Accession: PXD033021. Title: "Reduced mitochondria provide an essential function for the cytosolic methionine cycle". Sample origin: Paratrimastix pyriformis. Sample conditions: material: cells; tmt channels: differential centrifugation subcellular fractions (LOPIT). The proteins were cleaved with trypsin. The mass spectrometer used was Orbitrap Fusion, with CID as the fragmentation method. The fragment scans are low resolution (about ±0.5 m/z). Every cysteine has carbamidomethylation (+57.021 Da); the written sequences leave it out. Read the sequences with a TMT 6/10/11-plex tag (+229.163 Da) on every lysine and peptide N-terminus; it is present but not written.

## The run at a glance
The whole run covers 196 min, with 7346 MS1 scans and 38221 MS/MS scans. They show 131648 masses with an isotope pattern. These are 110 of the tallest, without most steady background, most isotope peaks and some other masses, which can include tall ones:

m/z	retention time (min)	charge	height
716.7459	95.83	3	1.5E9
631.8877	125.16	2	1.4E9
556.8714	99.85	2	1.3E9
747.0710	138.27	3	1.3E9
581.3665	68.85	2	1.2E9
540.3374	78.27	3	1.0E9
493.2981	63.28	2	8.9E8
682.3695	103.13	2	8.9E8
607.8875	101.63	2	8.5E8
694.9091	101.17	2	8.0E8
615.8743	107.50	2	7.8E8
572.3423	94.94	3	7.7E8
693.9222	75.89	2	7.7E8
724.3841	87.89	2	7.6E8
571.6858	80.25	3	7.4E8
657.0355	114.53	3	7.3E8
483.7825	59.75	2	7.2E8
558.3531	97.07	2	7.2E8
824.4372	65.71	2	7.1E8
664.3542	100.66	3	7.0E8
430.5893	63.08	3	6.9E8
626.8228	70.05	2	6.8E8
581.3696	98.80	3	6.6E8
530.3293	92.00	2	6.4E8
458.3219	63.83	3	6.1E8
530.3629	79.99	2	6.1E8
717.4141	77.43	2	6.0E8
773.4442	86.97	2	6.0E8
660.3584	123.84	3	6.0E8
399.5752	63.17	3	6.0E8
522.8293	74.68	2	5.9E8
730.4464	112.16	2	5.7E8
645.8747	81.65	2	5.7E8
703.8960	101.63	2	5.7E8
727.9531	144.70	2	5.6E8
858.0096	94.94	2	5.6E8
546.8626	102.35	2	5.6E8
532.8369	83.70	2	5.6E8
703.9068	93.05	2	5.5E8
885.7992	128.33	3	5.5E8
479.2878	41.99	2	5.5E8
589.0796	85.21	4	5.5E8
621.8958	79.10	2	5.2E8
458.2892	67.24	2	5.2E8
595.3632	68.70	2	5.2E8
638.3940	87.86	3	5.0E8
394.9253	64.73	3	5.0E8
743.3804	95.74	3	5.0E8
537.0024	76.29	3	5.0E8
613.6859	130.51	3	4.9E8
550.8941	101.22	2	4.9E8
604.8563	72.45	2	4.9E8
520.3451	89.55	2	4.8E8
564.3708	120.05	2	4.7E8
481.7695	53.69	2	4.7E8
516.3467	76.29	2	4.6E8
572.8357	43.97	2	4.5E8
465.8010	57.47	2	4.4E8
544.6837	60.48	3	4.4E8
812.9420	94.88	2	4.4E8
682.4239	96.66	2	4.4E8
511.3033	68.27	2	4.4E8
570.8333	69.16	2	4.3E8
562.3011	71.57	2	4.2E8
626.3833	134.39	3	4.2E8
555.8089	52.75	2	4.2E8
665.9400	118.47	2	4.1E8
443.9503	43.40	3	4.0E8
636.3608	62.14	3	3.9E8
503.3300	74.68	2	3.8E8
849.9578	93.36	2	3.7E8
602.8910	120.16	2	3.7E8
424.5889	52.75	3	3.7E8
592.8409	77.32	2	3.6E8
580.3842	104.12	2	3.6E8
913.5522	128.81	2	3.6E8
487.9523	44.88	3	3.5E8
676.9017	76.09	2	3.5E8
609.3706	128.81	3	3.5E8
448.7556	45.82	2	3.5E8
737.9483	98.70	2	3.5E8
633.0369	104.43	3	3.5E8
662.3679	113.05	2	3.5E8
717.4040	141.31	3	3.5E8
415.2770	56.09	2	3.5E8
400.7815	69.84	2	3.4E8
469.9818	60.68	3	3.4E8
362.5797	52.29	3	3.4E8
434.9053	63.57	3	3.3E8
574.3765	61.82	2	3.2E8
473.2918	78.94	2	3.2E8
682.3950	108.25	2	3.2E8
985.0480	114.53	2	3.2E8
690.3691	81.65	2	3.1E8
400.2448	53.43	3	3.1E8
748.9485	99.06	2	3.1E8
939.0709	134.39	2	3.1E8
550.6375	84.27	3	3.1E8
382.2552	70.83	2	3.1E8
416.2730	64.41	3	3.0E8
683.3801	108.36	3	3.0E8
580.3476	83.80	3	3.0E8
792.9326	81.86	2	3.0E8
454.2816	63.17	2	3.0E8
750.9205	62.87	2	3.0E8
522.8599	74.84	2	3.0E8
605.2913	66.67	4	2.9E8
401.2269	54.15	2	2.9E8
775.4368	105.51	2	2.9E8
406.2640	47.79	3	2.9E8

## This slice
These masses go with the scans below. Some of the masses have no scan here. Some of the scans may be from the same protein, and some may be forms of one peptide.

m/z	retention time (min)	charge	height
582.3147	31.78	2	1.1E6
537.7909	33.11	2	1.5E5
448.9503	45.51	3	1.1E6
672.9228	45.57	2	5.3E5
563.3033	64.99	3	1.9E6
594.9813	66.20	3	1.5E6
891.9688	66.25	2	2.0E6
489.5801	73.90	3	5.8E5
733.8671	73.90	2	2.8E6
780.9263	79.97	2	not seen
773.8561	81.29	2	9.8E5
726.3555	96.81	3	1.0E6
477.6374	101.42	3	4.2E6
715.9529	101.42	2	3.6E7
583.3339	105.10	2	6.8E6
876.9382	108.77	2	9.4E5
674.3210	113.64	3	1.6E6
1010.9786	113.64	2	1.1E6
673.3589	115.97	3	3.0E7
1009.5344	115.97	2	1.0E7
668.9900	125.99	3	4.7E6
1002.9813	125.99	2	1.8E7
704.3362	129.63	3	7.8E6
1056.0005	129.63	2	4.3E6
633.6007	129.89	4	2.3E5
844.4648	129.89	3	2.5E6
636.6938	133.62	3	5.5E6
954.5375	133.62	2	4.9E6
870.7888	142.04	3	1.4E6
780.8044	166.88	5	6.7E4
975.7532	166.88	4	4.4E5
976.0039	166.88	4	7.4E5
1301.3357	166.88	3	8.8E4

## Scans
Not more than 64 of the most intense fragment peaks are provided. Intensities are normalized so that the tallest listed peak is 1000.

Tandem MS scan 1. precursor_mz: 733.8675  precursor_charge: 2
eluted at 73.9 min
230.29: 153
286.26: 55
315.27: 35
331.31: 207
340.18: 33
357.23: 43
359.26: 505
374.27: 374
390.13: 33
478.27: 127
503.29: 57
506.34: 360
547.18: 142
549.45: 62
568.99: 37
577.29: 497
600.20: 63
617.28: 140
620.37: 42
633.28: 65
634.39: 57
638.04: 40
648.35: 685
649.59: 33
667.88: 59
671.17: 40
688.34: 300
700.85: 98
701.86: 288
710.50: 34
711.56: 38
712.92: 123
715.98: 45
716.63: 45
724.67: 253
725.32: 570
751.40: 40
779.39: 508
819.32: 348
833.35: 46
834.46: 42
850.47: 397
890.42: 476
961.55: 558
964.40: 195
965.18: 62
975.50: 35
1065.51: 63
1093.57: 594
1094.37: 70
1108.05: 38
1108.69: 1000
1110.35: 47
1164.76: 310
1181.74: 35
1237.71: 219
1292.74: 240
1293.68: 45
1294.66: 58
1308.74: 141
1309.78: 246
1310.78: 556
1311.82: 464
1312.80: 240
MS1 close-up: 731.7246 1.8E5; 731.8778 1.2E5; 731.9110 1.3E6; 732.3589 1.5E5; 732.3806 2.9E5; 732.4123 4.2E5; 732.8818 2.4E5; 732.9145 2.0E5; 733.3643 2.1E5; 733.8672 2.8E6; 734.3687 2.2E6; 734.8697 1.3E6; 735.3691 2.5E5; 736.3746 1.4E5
Assignments: 374.27 y3 +AQR, 503.29 y4 +E, 617.28 y5 +N, 688.34 y6 +A, 819.32 y7 +M, 890.42 y8 +A, 961.55 y9 +A, 1108.69 y10 +F, 359.26 b1 +E, 506.34 b2 +F, 577.29 b3 +A, 648.35 b4 +A, 779.39 b5 +M, 850.47 b6 +A, 964.40 b7 +N, 1093.57 b8 +E, 1292.74 b10 +AQ, 286.26 y2-NH3, 357.23 y3-NH3, 331.31 a1, 478.27 a2, 549.45 a3, 620.37 a4, 751.40 a5, 1065.51 a8, 725.32 prec-H2O++, 1293.68 b10 M+1
Peptide call: EFAAMANEAQR
Conf.: 99%

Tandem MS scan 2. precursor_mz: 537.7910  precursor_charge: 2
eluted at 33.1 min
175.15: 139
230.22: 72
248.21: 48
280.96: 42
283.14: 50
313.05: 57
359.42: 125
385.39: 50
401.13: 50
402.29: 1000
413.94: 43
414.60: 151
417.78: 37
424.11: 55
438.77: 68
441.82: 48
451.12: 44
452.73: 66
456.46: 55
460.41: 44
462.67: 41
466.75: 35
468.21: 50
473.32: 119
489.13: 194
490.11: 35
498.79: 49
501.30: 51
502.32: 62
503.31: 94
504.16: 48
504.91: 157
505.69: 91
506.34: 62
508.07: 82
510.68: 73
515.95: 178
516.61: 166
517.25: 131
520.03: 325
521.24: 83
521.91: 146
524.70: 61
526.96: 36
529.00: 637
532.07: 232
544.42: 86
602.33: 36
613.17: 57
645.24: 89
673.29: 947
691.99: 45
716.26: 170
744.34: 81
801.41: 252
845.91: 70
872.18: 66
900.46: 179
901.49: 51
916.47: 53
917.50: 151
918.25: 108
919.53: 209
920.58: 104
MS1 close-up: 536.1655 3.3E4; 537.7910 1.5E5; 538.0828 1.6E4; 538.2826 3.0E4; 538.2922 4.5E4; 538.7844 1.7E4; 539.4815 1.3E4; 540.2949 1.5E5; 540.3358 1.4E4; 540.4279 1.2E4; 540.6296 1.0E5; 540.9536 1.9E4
Assignments: 175.15 y1 +R, 402.29 y4 +AGV, 602.33 y6 +AE, 716.26 y7 +N, 473.32 b2 +EN, 544.42 b3 +A, 673.29 b4 +E, 744.34 b5 +A, 801.41 b6 +G, 900.46 b7 +V, 529.00 prec-H2O++, 901.49 b7 M+1
Peptide call: ENAEAGVR
Conf.: 99%

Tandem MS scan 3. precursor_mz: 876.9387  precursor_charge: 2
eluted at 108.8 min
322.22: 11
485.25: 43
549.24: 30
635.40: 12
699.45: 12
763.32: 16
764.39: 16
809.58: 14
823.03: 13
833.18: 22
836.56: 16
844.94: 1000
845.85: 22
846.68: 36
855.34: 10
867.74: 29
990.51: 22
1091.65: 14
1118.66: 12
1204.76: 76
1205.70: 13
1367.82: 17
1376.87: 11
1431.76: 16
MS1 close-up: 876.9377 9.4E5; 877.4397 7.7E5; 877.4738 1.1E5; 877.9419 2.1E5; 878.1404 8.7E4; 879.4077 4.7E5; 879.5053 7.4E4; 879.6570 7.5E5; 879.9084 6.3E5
Assignments: 322.22 y2 +FR, 635.40 y5 +LAE, 990.51 y8 +PEE, 1204.76 y10 +IT, 549.24 b3 +M[Oxidation]GD, 1118.66 b8, 1431.76 b11 +LAE, 1205.70 y10 M+1
Peptide call: M[Oxidation]GDITPEELAEFR
Conf.: 90%

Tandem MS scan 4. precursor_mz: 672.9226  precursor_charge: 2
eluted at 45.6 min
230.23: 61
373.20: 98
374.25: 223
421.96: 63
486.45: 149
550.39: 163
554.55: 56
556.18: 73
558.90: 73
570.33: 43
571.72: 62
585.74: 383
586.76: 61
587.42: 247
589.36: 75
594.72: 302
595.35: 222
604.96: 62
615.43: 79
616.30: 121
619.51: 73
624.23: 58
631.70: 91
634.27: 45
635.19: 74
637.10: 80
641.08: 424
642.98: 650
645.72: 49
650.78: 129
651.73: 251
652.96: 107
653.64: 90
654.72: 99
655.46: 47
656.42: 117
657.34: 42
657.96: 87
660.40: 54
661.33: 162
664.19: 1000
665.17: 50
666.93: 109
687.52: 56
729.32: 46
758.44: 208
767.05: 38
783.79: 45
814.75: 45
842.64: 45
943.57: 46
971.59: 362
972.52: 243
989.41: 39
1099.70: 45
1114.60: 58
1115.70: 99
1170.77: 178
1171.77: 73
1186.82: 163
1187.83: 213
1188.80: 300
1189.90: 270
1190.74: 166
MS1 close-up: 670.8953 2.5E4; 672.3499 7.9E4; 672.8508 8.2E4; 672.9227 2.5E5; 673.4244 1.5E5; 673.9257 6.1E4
Assignments: 374.25 y3 +QAR, 616.30 y5 +LE, 687.52 y6 +A, 758.44 y7 +A, 587.42 b1 +K, 842.64 b4 +AAL, 971.59 b5 +E, 486.45 b5++, 1099.70 b6 +Q, 550.39 b6++, 1170.77 b7 +A, 585.74 b7++, 664.19 prec-H2O++, 972.52 b5 M+1, 1171.77 b7 M+1
Peptide call: KAALEQAR
Conf.: 90%

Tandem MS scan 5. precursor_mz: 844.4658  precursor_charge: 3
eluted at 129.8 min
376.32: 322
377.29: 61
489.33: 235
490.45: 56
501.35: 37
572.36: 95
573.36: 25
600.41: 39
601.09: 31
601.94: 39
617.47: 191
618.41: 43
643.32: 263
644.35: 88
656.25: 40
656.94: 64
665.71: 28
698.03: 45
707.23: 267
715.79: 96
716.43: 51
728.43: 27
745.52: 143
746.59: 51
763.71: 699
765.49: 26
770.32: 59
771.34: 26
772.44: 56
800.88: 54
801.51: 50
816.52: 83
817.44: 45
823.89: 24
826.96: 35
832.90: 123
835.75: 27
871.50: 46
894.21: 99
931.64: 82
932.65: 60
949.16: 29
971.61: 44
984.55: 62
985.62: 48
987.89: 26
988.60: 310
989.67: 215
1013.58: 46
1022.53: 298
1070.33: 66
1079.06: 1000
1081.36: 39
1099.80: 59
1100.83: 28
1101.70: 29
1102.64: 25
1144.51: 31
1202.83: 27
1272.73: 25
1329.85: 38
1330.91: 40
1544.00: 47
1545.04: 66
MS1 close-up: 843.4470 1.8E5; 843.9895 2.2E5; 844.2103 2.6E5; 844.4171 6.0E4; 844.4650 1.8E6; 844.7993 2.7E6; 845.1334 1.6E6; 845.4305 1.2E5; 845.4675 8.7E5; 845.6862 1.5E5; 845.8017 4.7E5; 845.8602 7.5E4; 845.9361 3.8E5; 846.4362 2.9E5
Assignments: 376.32 y1 +K, 489.33 y2 +L, 617.47 y3 +Q, 745.52 y4 +Q, 816.52 y5 +A, 931.64 y6 +D, 988.60 y7 +G, 1101.70 y8 +L, 1202.83 y9 +T, 601.94 y9++, 501.35 b3 +SAL, 572.36 b4 +A, 643.32 b5 +A, 871.50 b7 +PM, 984.55 b8 +L, 1329.85 b11 +DTE, 715.79 b12++ +T, 1544.00 b13 +L, 772.44 b13++, 894.21 b16++ +GDA, 1079.06 b19++ +QQL, 600.41 y3-NH3, 763.71 b13-H2O++, 949.16 b17-H2O++, 377.29 y1 M+1, 490.45 y2 M+1, 573.36 b4 M+1, 618.41 y3 M+1, 644.35 b5 M+1, 746.59 y4 M+1, 817.44 y5 M+1, 932.65 y6 M+1, 985.62 b8 M+1, 989.67 y7 M+1, 1102.64 y8 M+1
Peptide call: SALAAPMLDTETLGDAQQLK
Conf.: 99%

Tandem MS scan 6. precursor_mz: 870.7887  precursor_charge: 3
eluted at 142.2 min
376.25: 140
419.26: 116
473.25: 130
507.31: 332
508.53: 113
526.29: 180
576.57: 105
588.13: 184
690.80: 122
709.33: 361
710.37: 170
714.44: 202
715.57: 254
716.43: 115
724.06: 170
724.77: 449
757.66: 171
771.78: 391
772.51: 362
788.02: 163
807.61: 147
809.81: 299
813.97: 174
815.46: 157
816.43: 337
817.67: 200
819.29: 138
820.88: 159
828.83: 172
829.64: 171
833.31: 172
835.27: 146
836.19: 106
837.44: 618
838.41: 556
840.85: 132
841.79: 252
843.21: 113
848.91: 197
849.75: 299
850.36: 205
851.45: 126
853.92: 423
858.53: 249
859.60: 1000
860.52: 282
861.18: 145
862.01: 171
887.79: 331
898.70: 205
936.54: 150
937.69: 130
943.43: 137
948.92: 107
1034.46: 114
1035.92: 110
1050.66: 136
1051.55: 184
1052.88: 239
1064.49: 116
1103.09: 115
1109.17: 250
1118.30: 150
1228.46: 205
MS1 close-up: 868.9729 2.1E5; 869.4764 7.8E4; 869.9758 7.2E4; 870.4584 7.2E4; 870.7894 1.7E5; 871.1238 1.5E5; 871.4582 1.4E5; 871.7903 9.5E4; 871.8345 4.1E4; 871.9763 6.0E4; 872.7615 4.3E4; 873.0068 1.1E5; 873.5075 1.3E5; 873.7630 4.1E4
Assignments: 376.25 y1 +K, 507.31 y2 +M, 709.33 y4 +N[Deamidated]S, 837.44 y5 +Q, 936.54 y6 +V, 1050.66 y8 +GG, 724.77 b11++, 887.79 b15++, 1118.30 b19++, 815.46 b5-NH3, 715.57 b11-H2O++, 771.78 b12-H2O++, 710.37 y4 M+1
Peptide call: IFLDNDNLGDTLGGVQN[Deamidated]SMK
Conf.: 85%

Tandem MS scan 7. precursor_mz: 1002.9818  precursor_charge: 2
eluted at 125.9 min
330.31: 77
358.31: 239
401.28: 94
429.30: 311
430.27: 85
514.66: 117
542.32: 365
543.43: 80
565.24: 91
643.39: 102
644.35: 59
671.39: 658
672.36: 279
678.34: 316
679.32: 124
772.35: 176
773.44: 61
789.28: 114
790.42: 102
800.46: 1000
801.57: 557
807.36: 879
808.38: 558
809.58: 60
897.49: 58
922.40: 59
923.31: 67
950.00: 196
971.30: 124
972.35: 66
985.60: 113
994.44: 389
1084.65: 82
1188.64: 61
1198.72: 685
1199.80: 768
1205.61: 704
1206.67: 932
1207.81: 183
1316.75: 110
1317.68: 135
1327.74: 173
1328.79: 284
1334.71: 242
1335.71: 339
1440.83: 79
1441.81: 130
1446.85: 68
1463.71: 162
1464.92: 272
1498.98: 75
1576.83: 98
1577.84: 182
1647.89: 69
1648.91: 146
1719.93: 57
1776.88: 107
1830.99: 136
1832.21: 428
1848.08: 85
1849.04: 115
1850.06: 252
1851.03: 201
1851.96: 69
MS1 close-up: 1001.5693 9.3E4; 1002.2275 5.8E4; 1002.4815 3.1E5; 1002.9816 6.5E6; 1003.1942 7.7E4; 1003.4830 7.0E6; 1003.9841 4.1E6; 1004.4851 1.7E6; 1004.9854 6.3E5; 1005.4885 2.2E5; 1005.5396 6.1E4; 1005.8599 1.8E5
Assignments: 565.24 y5, 678.34 y6 +L, 807.36 y7 +E, 922.40 y8 +D, 1205.61 y10 +PW, 1334.71 y11 +E, 1463.71 y12 +E, 1576.83 y13 +L, 1647.89 y14 +A, 358.31 b2 +GA, 429.30 b3 +A, 542.32 b4 +L, 671.39 b5 +E, 800.46 b6 +E, 897.49 b7 +P, 1198.72 b9 +WD, 1327.74 b10 +E, 1440.83 b11 +L, 1830.99 b15, 1188.64 y10-NH3, 330.31 a2, 401.28 a3, 643.39 a5, 994.44 prec-H2O++, 430.27 b3 M+1, 543.43 b4 M+1, 672.36 b5 M+1, 679.32 y6 M+1, 801.57 b6 M+1, 808.38 y7 M+1
Peptide call: GAALEEPWDELGSMDR
Conf.: 99%

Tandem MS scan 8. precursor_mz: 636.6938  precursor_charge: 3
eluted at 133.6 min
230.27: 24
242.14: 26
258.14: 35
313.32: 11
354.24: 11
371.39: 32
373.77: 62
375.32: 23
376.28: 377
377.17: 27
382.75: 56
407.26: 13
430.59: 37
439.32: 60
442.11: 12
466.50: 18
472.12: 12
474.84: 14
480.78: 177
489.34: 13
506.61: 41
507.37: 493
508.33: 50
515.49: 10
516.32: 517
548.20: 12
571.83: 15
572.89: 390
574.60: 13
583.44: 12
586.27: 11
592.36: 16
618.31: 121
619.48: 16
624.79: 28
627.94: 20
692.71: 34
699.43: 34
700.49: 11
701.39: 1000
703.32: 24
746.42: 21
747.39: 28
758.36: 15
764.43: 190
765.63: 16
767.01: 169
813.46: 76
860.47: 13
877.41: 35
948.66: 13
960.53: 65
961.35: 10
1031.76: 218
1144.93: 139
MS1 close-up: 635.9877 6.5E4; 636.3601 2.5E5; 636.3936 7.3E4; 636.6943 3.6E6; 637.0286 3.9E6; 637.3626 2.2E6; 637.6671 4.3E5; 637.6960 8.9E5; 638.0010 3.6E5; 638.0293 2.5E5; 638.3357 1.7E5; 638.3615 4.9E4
Assignments: 376.28 y1 +K, 507.37 y2 +M, 764.43 y4 +QE, 382.75 y4++, 877.41 y5 +L, 439.32 y5++, 699.43 b4, 813.46 b5 +N, 960.53 b6 +F, 480.78 b6++, 1031.76 b7 +A, 516.32 b7++, 572.89 b8++ +L, 701.39 b10++ +QE, 767.01 b11++ +M, 618.31 y3-H2O, 746.42 y4-H2O, 747.39 y4-NH3, 627.94 b9-H2O++, 377.17 y1 M+1, 508.33 y2 M+1, 619.48 y3-H2O M+1, 700.49 b4 M+1, 765.63 y4 M+1, 961.35 b6 M+1
Peptide call: LENINFALQEMK
Conf.: 99%

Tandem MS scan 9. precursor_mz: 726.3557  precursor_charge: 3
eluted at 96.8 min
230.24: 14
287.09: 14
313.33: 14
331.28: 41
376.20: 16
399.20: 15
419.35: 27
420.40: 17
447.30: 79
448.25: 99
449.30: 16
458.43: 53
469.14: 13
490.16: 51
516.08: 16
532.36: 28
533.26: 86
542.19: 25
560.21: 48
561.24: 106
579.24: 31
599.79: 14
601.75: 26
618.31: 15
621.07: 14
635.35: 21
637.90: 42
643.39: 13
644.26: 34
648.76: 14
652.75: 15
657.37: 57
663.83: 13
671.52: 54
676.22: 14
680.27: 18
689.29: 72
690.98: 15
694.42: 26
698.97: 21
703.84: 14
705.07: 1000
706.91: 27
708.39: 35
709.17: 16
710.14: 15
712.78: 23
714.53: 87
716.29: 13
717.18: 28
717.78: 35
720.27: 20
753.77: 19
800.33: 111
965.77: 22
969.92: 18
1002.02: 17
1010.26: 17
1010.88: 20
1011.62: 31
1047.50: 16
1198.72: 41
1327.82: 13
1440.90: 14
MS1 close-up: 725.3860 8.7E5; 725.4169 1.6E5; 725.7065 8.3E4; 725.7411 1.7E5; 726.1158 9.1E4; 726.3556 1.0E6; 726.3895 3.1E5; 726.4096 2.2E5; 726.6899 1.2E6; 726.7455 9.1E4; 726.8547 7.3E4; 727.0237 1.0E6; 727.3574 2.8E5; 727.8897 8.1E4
Against scan 7, this peptide measures about 172.10 Da heavier. The peaks in common include that scan's b5, b6 and b9.
Assignments: 331.28 y2 +RR, 689.29 y11++, 671.52 b5, 800.33 b6 +E, 1198.72 b9 +PWD, 533.26 b8-H2O++
Peptide call: GAALEEPWDELGSM[Oxidation]DRR
Conf.: 90%

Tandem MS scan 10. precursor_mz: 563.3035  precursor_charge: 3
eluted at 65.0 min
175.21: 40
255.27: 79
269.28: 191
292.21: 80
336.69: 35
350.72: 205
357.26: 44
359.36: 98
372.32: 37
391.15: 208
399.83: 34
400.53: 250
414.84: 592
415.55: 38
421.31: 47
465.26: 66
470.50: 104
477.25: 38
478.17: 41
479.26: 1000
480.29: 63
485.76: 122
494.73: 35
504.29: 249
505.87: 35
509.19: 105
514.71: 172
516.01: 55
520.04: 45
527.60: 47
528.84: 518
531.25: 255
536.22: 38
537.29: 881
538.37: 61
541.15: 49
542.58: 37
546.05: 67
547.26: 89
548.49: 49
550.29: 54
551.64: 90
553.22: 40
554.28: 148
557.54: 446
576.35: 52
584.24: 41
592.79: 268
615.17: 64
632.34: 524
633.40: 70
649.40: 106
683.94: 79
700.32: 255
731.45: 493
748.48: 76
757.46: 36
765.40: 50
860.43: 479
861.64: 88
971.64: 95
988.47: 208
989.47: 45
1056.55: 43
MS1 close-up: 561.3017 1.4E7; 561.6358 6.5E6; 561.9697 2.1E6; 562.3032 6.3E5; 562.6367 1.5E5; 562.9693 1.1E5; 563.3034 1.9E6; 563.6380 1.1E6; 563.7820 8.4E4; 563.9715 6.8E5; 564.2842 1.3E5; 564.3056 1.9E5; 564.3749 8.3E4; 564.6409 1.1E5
Assignments: 175.21 y1 +R, 391.15 y3 +SE, 504.29 y4 +I, 632.34 y5 +Q, 731.45 y6 +V, 860.43 y7 +E, 988.47 y8 +Q, 494.73 y8++, 576.35 y9++ +Y, 537.29 b3 +GLH, 269.28 b3++, 700.32 b4 +Y, 350.72 b4++, 414.84 b5++ +Q, 479.26 b6++ +E, 1056.55 b7 +V, 528.84 b7++, 592.79 b8++ +Q, 649.40 b9++ +I, 757.46 b11++ +SE, 485.76 y8-H2O++, 470.50 b6-H2O++, 372.32 a2, 557.54 prec-H2O+++, 538.37 b3 M+1, 633.40 y5 M+1, 989.47 y8 M+1
Peptide call: GLHYQEVQISER
Conf.: 99%

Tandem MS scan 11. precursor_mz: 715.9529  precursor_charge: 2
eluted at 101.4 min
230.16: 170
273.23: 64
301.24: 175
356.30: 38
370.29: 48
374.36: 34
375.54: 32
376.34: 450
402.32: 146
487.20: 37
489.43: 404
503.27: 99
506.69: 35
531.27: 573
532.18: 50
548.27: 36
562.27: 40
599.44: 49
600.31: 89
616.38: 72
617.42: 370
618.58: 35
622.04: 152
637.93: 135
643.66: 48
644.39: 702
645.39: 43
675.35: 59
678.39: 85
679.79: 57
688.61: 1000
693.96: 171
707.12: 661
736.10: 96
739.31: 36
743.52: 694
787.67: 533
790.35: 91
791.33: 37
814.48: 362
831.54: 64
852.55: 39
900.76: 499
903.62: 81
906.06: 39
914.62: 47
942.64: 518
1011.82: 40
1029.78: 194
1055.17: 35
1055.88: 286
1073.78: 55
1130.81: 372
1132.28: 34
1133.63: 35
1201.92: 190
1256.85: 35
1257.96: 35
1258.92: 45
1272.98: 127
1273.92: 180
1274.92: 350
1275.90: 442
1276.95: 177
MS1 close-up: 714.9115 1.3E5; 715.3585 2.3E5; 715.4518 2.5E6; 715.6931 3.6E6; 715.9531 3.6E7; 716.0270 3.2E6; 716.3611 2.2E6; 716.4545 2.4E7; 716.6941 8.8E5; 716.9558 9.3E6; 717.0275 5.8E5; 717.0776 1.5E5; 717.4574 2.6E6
Assignments: 376.34 y1 +K, 489.43 y2 +L, 617.42 y3 +Q, 688.61 y4 +A, 787.67 y5 +V, 900.76 y6 +L, 1029.78 y7 +E, 1130.81 y8 +T, 301.24 b1 +A, 402.32 b2 +T, 531.27 b3 +E, 644.39 b4 +L, 743.52 b5 +V, 814.48 b6 +A, 942.64 b7 +Q, 1055.88 b8 +L, 599.44 y3-H2O, 600.31 y3-NH3, 1011.82 y7-H2O, 273.23 a1, 374.36 a2, 503.27 a3, 616.38 a4, 914.62 a7, 707.12 prec-H2O++, 532.18 b3 M+1, 618.58 y3 M+1, 645.39 b4 M+1
Peptide call: ATELVAQLK
Conf.: 99%

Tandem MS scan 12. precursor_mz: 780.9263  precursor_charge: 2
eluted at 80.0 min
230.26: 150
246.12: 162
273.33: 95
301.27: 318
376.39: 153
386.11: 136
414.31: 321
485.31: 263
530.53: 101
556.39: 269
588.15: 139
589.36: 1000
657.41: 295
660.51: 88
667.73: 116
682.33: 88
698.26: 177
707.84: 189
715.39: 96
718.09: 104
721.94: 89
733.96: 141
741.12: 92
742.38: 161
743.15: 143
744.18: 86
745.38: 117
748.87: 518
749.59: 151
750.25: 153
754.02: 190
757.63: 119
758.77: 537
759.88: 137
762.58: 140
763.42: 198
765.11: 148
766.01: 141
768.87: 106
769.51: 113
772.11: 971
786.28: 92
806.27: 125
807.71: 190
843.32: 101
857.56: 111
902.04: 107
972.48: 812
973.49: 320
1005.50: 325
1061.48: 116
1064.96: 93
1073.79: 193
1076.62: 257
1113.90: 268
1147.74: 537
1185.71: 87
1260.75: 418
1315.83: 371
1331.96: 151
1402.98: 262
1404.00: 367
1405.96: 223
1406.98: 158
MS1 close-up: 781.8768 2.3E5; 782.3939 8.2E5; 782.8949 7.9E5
Assignments: 246.12 y2 +AR, 589.36 y5 +TLE, 1005.50 y9, 1076.62 y10 +A, 1147.74 y11 +A, 1260.75 y12 +I, 301.27 b1 +A, 414.31 b2 +I, 485.31 b3 +A, 556.39 b4 +A, 657.41 b5 +T, 857.56 b7 +EA, 972.48 b8 +D, 1315.83 b11 +TLE, 273.33 a1, 772.11 prec-H2O++, 973.49 b8 M+1
Peptide call: AIAATEADTLEAR
Conf.: 99%

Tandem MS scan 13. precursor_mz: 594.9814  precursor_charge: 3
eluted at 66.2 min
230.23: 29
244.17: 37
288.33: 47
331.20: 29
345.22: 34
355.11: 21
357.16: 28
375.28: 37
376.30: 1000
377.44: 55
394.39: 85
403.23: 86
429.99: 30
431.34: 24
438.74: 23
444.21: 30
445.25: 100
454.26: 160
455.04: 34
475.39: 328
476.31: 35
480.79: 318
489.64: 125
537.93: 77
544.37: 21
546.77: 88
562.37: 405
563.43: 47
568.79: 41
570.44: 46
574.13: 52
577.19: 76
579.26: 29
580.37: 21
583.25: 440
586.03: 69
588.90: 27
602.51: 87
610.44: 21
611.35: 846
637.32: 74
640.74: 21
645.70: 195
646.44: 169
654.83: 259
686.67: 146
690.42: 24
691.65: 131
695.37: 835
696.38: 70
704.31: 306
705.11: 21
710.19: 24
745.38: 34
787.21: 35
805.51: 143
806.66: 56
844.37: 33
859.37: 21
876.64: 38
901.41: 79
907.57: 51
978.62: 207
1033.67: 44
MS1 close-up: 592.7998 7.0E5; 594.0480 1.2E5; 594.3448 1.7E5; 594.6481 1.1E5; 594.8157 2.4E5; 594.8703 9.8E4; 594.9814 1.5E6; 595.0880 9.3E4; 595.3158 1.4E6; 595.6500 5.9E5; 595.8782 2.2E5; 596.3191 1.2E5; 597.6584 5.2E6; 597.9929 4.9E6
Assignments: 376.30 y1 +K, 475.39 y2 +V, 562.37 y3 +S, 691.65 y4 +E, 805.51 y5 +N, 403.23 y5++, 876.64 y6 +A, 907.57 b6, 454.26 b6++, 978.62 b7 +A, 611.35 b9++ +NE, 654.83 b10++ +S, 704.31 b11++ +V, 544.37 y3-H2O, 445.25 b6-H2O++, 602.51 b9-H2O++, 695.37 b11-H2O++, 489.64 y7++ or b7++, 546.77 b8++ or y8++, 377.44 y1 M+1, 476.31 y2 M+1, 563.43 y3 M+1, 806.66 y5 M+1
Peptide call: LSDM[Oxidation]NTANESVK
Conf.: 99%

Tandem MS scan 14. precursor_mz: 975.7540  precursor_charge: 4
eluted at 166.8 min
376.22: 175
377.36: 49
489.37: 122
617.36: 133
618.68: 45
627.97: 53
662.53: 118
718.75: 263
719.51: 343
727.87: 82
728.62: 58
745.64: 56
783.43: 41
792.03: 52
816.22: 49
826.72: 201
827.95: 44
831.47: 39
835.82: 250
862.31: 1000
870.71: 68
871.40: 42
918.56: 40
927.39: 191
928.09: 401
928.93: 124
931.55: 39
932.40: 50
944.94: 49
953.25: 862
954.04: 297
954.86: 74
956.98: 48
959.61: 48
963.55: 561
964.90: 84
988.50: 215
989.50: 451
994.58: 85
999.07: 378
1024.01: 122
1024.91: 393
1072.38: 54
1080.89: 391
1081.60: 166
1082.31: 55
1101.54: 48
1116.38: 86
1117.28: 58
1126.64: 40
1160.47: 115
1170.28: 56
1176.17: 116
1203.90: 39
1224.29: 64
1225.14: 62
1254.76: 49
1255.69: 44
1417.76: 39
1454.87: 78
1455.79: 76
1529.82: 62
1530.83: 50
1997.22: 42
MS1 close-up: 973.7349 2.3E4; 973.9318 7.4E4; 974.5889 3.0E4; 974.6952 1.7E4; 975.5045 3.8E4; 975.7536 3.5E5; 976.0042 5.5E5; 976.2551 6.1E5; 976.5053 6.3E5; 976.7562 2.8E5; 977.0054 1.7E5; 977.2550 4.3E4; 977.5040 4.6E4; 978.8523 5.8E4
Relative to scan 5, this peptide measures about 1368.61 Da heavier. Recurring here: that scan's y1, y2, y3, y4, y6 and y8.
Assignments: 376.22 y1 +K, 489.37 y2 +L, 617.36 y3 +Q, 745.64 y4 +Q, 931.55 y6 +DA, 1101.54 y8 +LG, 953.25 y15++, 1024.01 y17++ +AA, 1080.89 y18++ +L, 1116.38 y19++ +A, 831.47 b6, 994.58 b7 +Y, 1254.76 b9 +ME, 1454.87 b11 +SI, 727.87 b11++, 835.82 b13++ +QS, 927.39 b15++ +AL, 1529.82 y12-H2O, 989.50 b17-H2O++, 988.50 y7 or y16++, 377.36 y1 M+1, 1255.69 b9 M+1, 1455.79 b11 M+1
Peptide call: AIAMNTYMESIQSALAAPM[Oxidation]LDTETLGDAQQLK
Conf.: 99%

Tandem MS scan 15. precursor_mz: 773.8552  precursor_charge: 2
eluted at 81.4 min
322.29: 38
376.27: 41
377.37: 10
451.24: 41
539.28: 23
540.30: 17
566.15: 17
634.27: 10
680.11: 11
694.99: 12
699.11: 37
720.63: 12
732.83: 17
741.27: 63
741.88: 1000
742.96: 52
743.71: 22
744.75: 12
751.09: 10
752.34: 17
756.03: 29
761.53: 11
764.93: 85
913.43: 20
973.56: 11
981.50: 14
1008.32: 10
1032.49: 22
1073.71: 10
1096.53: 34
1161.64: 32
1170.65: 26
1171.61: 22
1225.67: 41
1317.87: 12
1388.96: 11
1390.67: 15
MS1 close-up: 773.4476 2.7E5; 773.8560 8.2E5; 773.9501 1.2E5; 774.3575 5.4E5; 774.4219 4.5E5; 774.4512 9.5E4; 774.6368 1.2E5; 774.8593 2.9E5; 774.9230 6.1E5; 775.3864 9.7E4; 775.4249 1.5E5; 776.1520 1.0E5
Assignments: 322.29 y2 +FR, 451.24 y3 +E, 1170.65 y9, 981.50 b6, 1096.53 b7 +D, 1225.67 b8 +E, 764.93 prec-H2O++, 1171.61 y9 M+1
Peptide call: M[Oxidation]QEAFEDEFR
Conf.: 90%

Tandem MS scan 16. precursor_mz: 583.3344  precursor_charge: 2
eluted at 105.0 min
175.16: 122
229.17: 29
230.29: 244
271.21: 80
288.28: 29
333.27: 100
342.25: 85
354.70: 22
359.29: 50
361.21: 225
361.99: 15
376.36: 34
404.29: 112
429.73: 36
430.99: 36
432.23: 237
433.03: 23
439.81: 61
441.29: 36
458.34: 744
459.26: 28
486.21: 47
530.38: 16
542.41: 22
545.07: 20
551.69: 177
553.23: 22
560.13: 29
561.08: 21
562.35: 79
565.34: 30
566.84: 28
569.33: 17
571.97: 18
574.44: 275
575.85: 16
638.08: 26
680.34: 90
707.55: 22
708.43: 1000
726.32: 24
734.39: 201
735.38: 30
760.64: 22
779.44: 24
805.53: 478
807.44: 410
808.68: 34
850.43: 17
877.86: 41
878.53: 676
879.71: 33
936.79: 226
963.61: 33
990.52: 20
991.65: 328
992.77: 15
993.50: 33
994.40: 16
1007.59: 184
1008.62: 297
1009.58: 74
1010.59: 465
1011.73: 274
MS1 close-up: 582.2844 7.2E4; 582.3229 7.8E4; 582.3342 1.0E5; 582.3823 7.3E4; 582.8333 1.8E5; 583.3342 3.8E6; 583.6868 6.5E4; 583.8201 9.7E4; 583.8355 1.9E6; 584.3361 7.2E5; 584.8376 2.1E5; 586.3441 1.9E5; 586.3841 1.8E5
Assignments: 175.16 y1 +R, 288.28 y2 +L, 359.29 y3 +A, 458.34 y4 +V, 734.39 y6 +FE, 805.53 y7 +A, 361.21 b1 +M, 432.23 b2 +A, 708.43 b4 +FE, 807.44 b5 +V, 878.53 b6 +A, 991.65 b7 +L, 271.21 y2-NH3, 342.25 y3-NH3, 441.29 y4-NH3, 569.33 y5-H2O, 562.35 b3-NH3, 333.27 a1, 404.29 a2, 779.44 a5, 963.61 a7, 574.44 prec-H2O++, 459.26 y4 M+1, 735.38 y6 M+1, 879.71 b6 M+1, 992.77 b7 M+1
Peptide call: MAFEVALR
Conf.: 99%

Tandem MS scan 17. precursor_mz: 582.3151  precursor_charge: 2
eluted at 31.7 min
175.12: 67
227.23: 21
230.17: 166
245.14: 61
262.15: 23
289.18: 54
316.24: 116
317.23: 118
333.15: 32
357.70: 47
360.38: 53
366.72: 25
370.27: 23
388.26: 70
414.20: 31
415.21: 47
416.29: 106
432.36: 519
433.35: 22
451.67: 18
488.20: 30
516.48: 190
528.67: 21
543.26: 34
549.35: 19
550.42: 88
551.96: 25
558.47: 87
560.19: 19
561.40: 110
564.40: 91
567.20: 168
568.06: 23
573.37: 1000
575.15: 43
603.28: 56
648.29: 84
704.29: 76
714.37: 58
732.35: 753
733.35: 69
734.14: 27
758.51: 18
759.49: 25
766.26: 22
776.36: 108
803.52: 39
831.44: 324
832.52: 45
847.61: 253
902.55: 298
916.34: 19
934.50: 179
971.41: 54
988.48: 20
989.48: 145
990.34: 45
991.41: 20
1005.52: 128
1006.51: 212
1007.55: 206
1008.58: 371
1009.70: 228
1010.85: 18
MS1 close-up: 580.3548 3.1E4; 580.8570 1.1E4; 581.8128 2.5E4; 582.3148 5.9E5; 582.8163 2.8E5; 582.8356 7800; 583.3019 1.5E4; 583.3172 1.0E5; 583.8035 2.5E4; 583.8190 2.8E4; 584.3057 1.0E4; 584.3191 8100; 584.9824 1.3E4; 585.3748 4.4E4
Assignments: 175.12 y1 +R, 262.15 y2 +S, 333.15 y3 +A, 432.36 y4 +V, 561.40 y5 +E, 648.29 y6 +S, 776.36 y7 +Q, 847.61 y8 +A, 317.23 b1 +S, 388.26 b2 +A, 516.48 b3 +Q, 603.28 b4 +S, 732.35 b5 +E, 831.44 b6 +V, 902.55 b7 +A, 989.48 b8 +S, 245.14 y2-NH3, 414.20 y4-H2O, 543.26 y5-H2O, 759.49 y7-NH3, 370.27 b2-H2O, 714.37 b5-H2O, 971.41 b8-H2O, 289.18 a1, 360.38 a2, 488.20 a3, 803.52 a6, 573.37 prec-H2O++, 433.35 y4 M+1, 733.35 b5 M+1, 832.52 b6 M+1, 990.34 b8 M+1
Peptide call: SAQSEVASR
Conf.: 99%

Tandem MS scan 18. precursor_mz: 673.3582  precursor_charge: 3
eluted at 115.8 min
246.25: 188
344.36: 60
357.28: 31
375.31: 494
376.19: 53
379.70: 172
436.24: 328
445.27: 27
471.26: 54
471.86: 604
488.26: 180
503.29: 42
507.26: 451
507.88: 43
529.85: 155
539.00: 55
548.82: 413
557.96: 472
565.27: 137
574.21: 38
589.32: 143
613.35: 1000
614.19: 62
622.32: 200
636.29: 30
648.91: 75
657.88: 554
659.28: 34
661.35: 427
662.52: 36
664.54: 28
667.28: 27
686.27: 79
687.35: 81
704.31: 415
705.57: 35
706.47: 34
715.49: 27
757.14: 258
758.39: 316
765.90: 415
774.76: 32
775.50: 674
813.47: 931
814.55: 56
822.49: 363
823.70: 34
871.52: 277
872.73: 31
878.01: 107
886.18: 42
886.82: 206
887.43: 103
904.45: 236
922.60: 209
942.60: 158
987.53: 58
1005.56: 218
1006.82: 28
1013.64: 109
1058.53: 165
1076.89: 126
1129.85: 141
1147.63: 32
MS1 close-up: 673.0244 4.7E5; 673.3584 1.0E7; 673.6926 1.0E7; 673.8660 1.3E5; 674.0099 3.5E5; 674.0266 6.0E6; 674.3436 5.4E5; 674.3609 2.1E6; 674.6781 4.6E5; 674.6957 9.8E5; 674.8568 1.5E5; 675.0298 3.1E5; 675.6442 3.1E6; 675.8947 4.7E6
Relative to scan 12, the neutral mass is about 457.21 Da heavier. The peaks in common include that scan's y2, y5, y9 and y11. Moved by the same mass: scan 12's b1 to 758.39 (b5 here), b2 to 871.52 (b6 here), b3 to 942.60 (b7 here), b4 to 1013.64 (b8 here).
Assignments: 246.25 y2 +AR, 375.31 y3 +E, 488.26 y4 +L, 589.32 y5 +T, 704.31 y6 +D, 775.50 y7 +A, 904.45 y8 +E, 1005.56 y9 +T, 503.29 y9++, 539.00 y10++ +A, 1147.63 y11 +A, 574.21 y11++, 445.27 b2 +SQ, 687.35 b4 +IE, 758.39 b5 +A, 871.52 b6 +I, 942.60 b7 +A, 1013.64 b8 +A, 507.26 b8++, 557.96 b9++ +T, 657.88 b11++ +EA, 715.49 b12++ +D, 765.90 b13++ +T, 822.49 b14++ +L, 886.82 b15++ +E, 922.60 b16++ +A, 357.28 y3-H2O, 471.26 y4-NH3, 686.27 y6-H2O, 987.53 y9-H2O, 1058.53 y10-H2O, 529.85 y10-H2O++, 565.27 y11-H2O++, 548.82 b9-H2O++, 613.35 b10-H2O++, 648.91 b11-H2O++, 757.14 b13-H2O++, 813.47 b14-H2O++, 878.01 b15-H2O++, 376.19 y3 M+1
Peptide call: SQIEAIAATEADTLEAR
Conf.: 99%

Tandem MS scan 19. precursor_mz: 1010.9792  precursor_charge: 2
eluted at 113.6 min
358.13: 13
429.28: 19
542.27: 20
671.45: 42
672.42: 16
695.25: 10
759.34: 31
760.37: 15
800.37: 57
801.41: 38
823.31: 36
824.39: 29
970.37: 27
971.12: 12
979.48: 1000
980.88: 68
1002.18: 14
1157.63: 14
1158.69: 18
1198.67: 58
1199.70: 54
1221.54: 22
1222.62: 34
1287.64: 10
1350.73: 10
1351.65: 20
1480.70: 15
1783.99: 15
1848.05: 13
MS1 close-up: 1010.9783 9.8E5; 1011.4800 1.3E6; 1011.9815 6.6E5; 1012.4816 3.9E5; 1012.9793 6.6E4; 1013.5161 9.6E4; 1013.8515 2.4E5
Relative to scan 7, this peptide measures about 15.99 Da heavier. Shared peaks include scan 7's b2, b3, b4, b5, b6 and b9. Shifted by that mass: scan 7's y7 to 823.31, y10 to 1221.54.
Assignments: 823.31 y7, 1221.54 y10 +PWD, 358.13 b2 +GA, 429.28 b3 +A, 542.27 b4 +L, 671.45 b5 +E, 800.37 b6 +E, 1198.67 b9 +PWD, 672.42 b5 M+1, 1199.70 b9 M+1
Peptide call: GAALEEPWDELGSM[Oxidation]DR
Conf.: 90%

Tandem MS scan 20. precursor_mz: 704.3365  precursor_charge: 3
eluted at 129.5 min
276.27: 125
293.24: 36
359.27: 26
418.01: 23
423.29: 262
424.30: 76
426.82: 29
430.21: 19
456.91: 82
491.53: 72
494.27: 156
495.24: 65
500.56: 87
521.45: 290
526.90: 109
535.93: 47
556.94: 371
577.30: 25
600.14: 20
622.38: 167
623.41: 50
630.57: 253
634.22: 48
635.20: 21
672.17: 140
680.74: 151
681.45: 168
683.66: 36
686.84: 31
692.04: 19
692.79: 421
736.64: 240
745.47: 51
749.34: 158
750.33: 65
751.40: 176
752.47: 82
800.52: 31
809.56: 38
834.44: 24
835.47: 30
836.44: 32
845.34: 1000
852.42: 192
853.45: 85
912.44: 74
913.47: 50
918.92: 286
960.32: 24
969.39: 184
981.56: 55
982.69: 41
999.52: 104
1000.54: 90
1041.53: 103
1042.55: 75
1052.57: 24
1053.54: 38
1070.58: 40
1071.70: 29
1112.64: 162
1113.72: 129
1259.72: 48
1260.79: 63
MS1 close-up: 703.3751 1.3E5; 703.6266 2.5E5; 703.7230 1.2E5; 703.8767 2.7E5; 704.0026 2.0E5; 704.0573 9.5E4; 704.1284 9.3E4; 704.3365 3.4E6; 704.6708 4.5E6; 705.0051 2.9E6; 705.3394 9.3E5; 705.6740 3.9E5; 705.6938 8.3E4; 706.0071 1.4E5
Assignments: 276.27 y2 +TR, 423.29 y3 +F, 494.27 y4 +A, 622.38 y5 +Q, 751.40 y6 +E, 852.42 y7 +T, 426.82 y7++, 999.52 y8 +F, 500.56 y8++, 1070.58 y9 +A, 535.93 y9++, 359.27 b1 +E, 430.21 b2 +A, 749.34 b5 +GFD, 912.44 b6 +Y, 456.91 b6++, 1041.53 b7 +E, 521.45 b7++, 1112.64 b8 +A, 556.94 b8++, 1259.72 b9 +F, 630.57 b9++, 680.74 b10++ +T, 745.47 b11++ +E, 809.56 b12++ +Q, 845.34 b13++ +A, 969.39 b15++ +FT, 834.44 y7-H2O, 835.47 y7-NH3, 981.56 y8-H2O, 1052.57 y9-H2O, 1053.54 y9-NH3, 526.90 y9-H2O++, 736.64 b11-H2O++, 800.52 b12-H2O++, 424.30 y3 M+1, 495.24 y4 M+1, 623.41 y5 M+1, 750.33 b5 M+1, 752.47 y6 M+1, 853.45 y7 M+1, 913.47 b6 M+1, 982.69 y8-H2O M+1, 1042.55 b7 M+1, 1071.70 y9 M+1, 1113.72 b8 M+1
Peptide call: EAGFDYEAFTEQAFTR
Conf.: 99%

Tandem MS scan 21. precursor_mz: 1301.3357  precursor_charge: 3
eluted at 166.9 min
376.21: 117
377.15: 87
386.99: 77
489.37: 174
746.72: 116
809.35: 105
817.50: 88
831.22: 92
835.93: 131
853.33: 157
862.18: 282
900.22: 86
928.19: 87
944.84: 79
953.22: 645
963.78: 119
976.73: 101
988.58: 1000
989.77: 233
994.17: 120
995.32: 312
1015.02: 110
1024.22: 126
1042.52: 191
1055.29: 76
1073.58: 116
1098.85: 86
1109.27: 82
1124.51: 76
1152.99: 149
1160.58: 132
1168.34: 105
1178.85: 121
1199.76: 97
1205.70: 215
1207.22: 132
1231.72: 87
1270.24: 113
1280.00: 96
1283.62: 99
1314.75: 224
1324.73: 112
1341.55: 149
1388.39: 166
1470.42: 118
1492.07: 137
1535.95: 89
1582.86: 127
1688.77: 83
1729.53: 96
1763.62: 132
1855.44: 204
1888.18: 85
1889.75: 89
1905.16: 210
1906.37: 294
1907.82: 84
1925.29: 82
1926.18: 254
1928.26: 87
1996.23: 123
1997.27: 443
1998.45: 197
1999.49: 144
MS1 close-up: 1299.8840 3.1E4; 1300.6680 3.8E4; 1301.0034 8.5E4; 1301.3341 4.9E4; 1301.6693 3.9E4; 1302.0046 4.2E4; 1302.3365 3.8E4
Assignments: 376.21 y1 +K, 489.37 y2 +L, 988.58 y7, 1905.16 y15, 953.22 y15++, 1024.22 y17++ +AA, 1280.00 y22++, 1388.39 y24++ +ES, 1341.55 b10, 1582.86 b12 +IQ, 1015.02 y17-H2O++, 1168.34 b20-H2O++, 831.22 y13++ or b6, 1314.75 y10-NH3 or y23-H2O++, 989.77 y7 M+1
Peptide call: AIAMNTYMESIQSALAAPM[Oxidation]LDTETLGDAQQLK via the M+2 peak
Conf.: 80%

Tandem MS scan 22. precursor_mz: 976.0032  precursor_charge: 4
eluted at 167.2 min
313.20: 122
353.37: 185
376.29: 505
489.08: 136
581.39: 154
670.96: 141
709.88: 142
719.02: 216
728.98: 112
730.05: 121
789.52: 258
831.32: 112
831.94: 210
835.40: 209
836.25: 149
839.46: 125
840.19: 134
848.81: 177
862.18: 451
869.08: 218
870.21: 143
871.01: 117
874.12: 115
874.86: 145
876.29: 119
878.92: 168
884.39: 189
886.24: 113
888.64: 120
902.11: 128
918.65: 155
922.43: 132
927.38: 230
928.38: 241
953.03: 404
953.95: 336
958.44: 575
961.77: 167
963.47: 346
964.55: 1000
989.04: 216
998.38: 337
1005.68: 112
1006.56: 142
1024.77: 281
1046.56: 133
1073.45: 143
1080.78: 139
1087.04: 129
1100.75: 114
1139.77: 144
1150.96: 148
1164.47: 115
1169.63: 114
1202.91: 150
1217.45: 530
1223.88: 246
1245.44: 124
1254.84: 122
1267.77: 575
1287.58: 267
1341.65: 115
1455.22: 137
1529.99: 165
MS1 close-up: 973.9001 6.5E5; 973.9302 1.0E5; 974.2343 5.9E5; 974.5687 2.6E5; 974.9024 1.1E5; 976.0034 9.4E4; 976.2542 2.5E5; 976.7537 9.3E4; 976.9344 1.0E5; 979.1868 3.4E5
Assignments: 376.29 y1 +K, 1202.91 y9, 831.32 y13++, 1223.88 y21++, 831.94 b6, 1254.84 b9 +YME, 1455.22 b11 +SI, 963.47 b16++
Peptide call: AIAMNTYMESIQSALAAPM[Oxidation]LDTETLGDAQQLK via the M+1 peak
Conf.: 90%

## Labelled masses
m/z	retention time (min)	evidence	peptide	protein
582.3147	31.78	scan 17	SAQSEVASR	Alpha-actinin A (A0ABQ8U4V7)
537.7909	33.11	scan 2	ENAEAGVR	Alpha-actinin A (A0ABQ8U4V7)
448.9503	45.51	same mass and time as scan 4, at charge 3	KAALEQAR	Alpha-actinin A (A0ABQ8U4V7)
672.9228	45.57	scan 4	KAALEQAR	Alpha-actinin A (A0ABQ8U4V7)
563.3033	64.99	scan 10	GLHYQEVQISER	Alpha-actinin A (A0ABQ8U4V7)
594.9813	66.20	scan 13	LSDM[Oxidation]NTANESVK	Alpha-actinin A (A0ABQ8U4V7)
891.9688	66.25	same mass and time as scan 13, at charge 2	LSDM[Oxidation]NTANESVK	Alpha-actinin A (A0ABQ8U4V7)
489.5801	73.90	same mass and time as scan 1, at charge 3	EFAAMANEAQR	Alpha-actinin A (A0ABQ8U4V7)
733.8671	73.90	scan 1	EFAAMANEAQR	Alpha-actinin A (A0ABQ8U4V7)
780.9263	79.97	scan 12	AIAATEADTLEAR	Alpha-actinin A (A0ABQ8U4V7)
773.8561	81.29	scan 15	M[Oxidation]QEAFEDEFR	Alpha-actinin A (A0ABQ8U4V7)
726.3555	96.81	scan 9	GAALEEPWDELGSM[Oxidation]DRR	Alpha-actinin A (A0ABQ8U4V7)
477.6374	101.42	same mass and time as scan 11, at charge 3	ATELVAQLK	Alpha-actinin A (A0ABQ8U4V7)
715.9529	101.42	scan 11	ATELVAQLK	Alpha-actinin A (A0ABQ8U4V7)
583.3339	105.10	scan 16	MAFEVALR	Alpha-actinin A (A0ABQ8U4V7)
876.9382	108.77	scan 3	M[Oxidation]GDITPEELAEFR	Alpha-actinin A (A0ABQ8U4V7)
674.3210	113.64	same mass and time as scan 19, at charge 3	GAALEEPWDELGSM[Oxidation]DR	Alpha-actinin A (A0ABQ8U4V7)
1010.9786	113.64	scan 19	GAALEEPWDELGSM[Oxidation]DR	Alpha-actinin A (A0ABQ8U4V7)
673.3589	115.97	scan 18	SQIEAIAATEADTLEAR	Alpha-actinin A (A0ABQ8U4V7)
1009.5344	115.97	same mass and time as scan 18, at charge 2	SQIEAIAATEADTLEAR	Alpha-actinin A (A0ABQ8U4V7)
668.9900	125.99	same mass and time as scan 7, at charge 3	GAALEEPWDELGSMDR	Alpha-actinin A (A0ABQ8U4V7)
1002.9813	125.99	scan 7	GAALEEPWDELGSMDR	Alpha-actinin A (A0ABQ8U4V7)
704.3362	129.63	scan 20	EAGFDYEAFTEQAFTR	Alpha-actinin A (A0ABQ8U4V7)
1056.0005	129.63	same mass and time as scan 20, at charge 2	EAGFDYEAFTEQAFTR	Alpha-actinin A (A0ABQ8U4V7)
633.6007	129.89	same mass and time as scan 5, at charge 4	SALAAPMLDTETLGDAQQLK	Alpha-actinin A (A0ABQ8U4V7)
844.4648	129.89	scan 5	SALAAPMLDTETLGDAQQLK	Alpha-actinin A (A0ABQ8U4V7)
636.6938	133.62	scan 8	LENINFALQEMK	Alpha-actinin A (A0ABQ8U4V7)
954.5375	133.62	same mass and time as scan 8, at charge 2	LENINFALQEMK	Alpha-actinin A (A0ABQ8U4V7)
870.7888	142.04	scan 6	IFLDNDNLGDTLGGVQN[Deamidated]SMK	Alpha-actinin A (A0ABQ8U4V7)
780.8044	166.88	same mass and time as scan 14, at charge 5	AIAMNTYMESIQSALAAPM[Oxidation]LDTETLGDAQQLK	Alpha-actinin A (A0ABQ8U4V7)
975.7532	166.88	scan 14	AIAMNTYMESIQSALAAPM[Oxidation]LDTETLGDAQQLK	Alpha-actinin A (A0ABQ8U4V7)
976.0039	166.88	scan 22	AIAMNTYMESIQSALAAPM[Oxidation]LDTETLGDAQQLK via the M+1 peak	Alpha-actinin A (A0ABQ8U4V7)
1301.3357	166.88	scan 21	AIAMNTYMESIQSALAAPM[Oxidation]LDTETLGDAQQLK via the M+2 peak (uncertain)	Alpha-actinin A (A0ABQ8U4V7), if the peptide is right

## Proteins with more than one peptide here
- Scans 1, 2, 3, 4, 5, 6, 7, 8, 9, 10, 11, 12, 13, 14, 15, 16, 17, 18, 19, 20 and 22: 19 peptides of Alpha-actinin A (PAPYR_10900, A0ABQ8U4V7). These scans cover residues 72-83, 187-194, 230-238, 261-269, 444-473, 492-503, 522-529, 541-551, 619-630, 721-728, 1088-1104, 1115-1131, 1202-1233, 1416-1428 and 1539-1554 of its 1554 residues. Scan 21 may belong here too.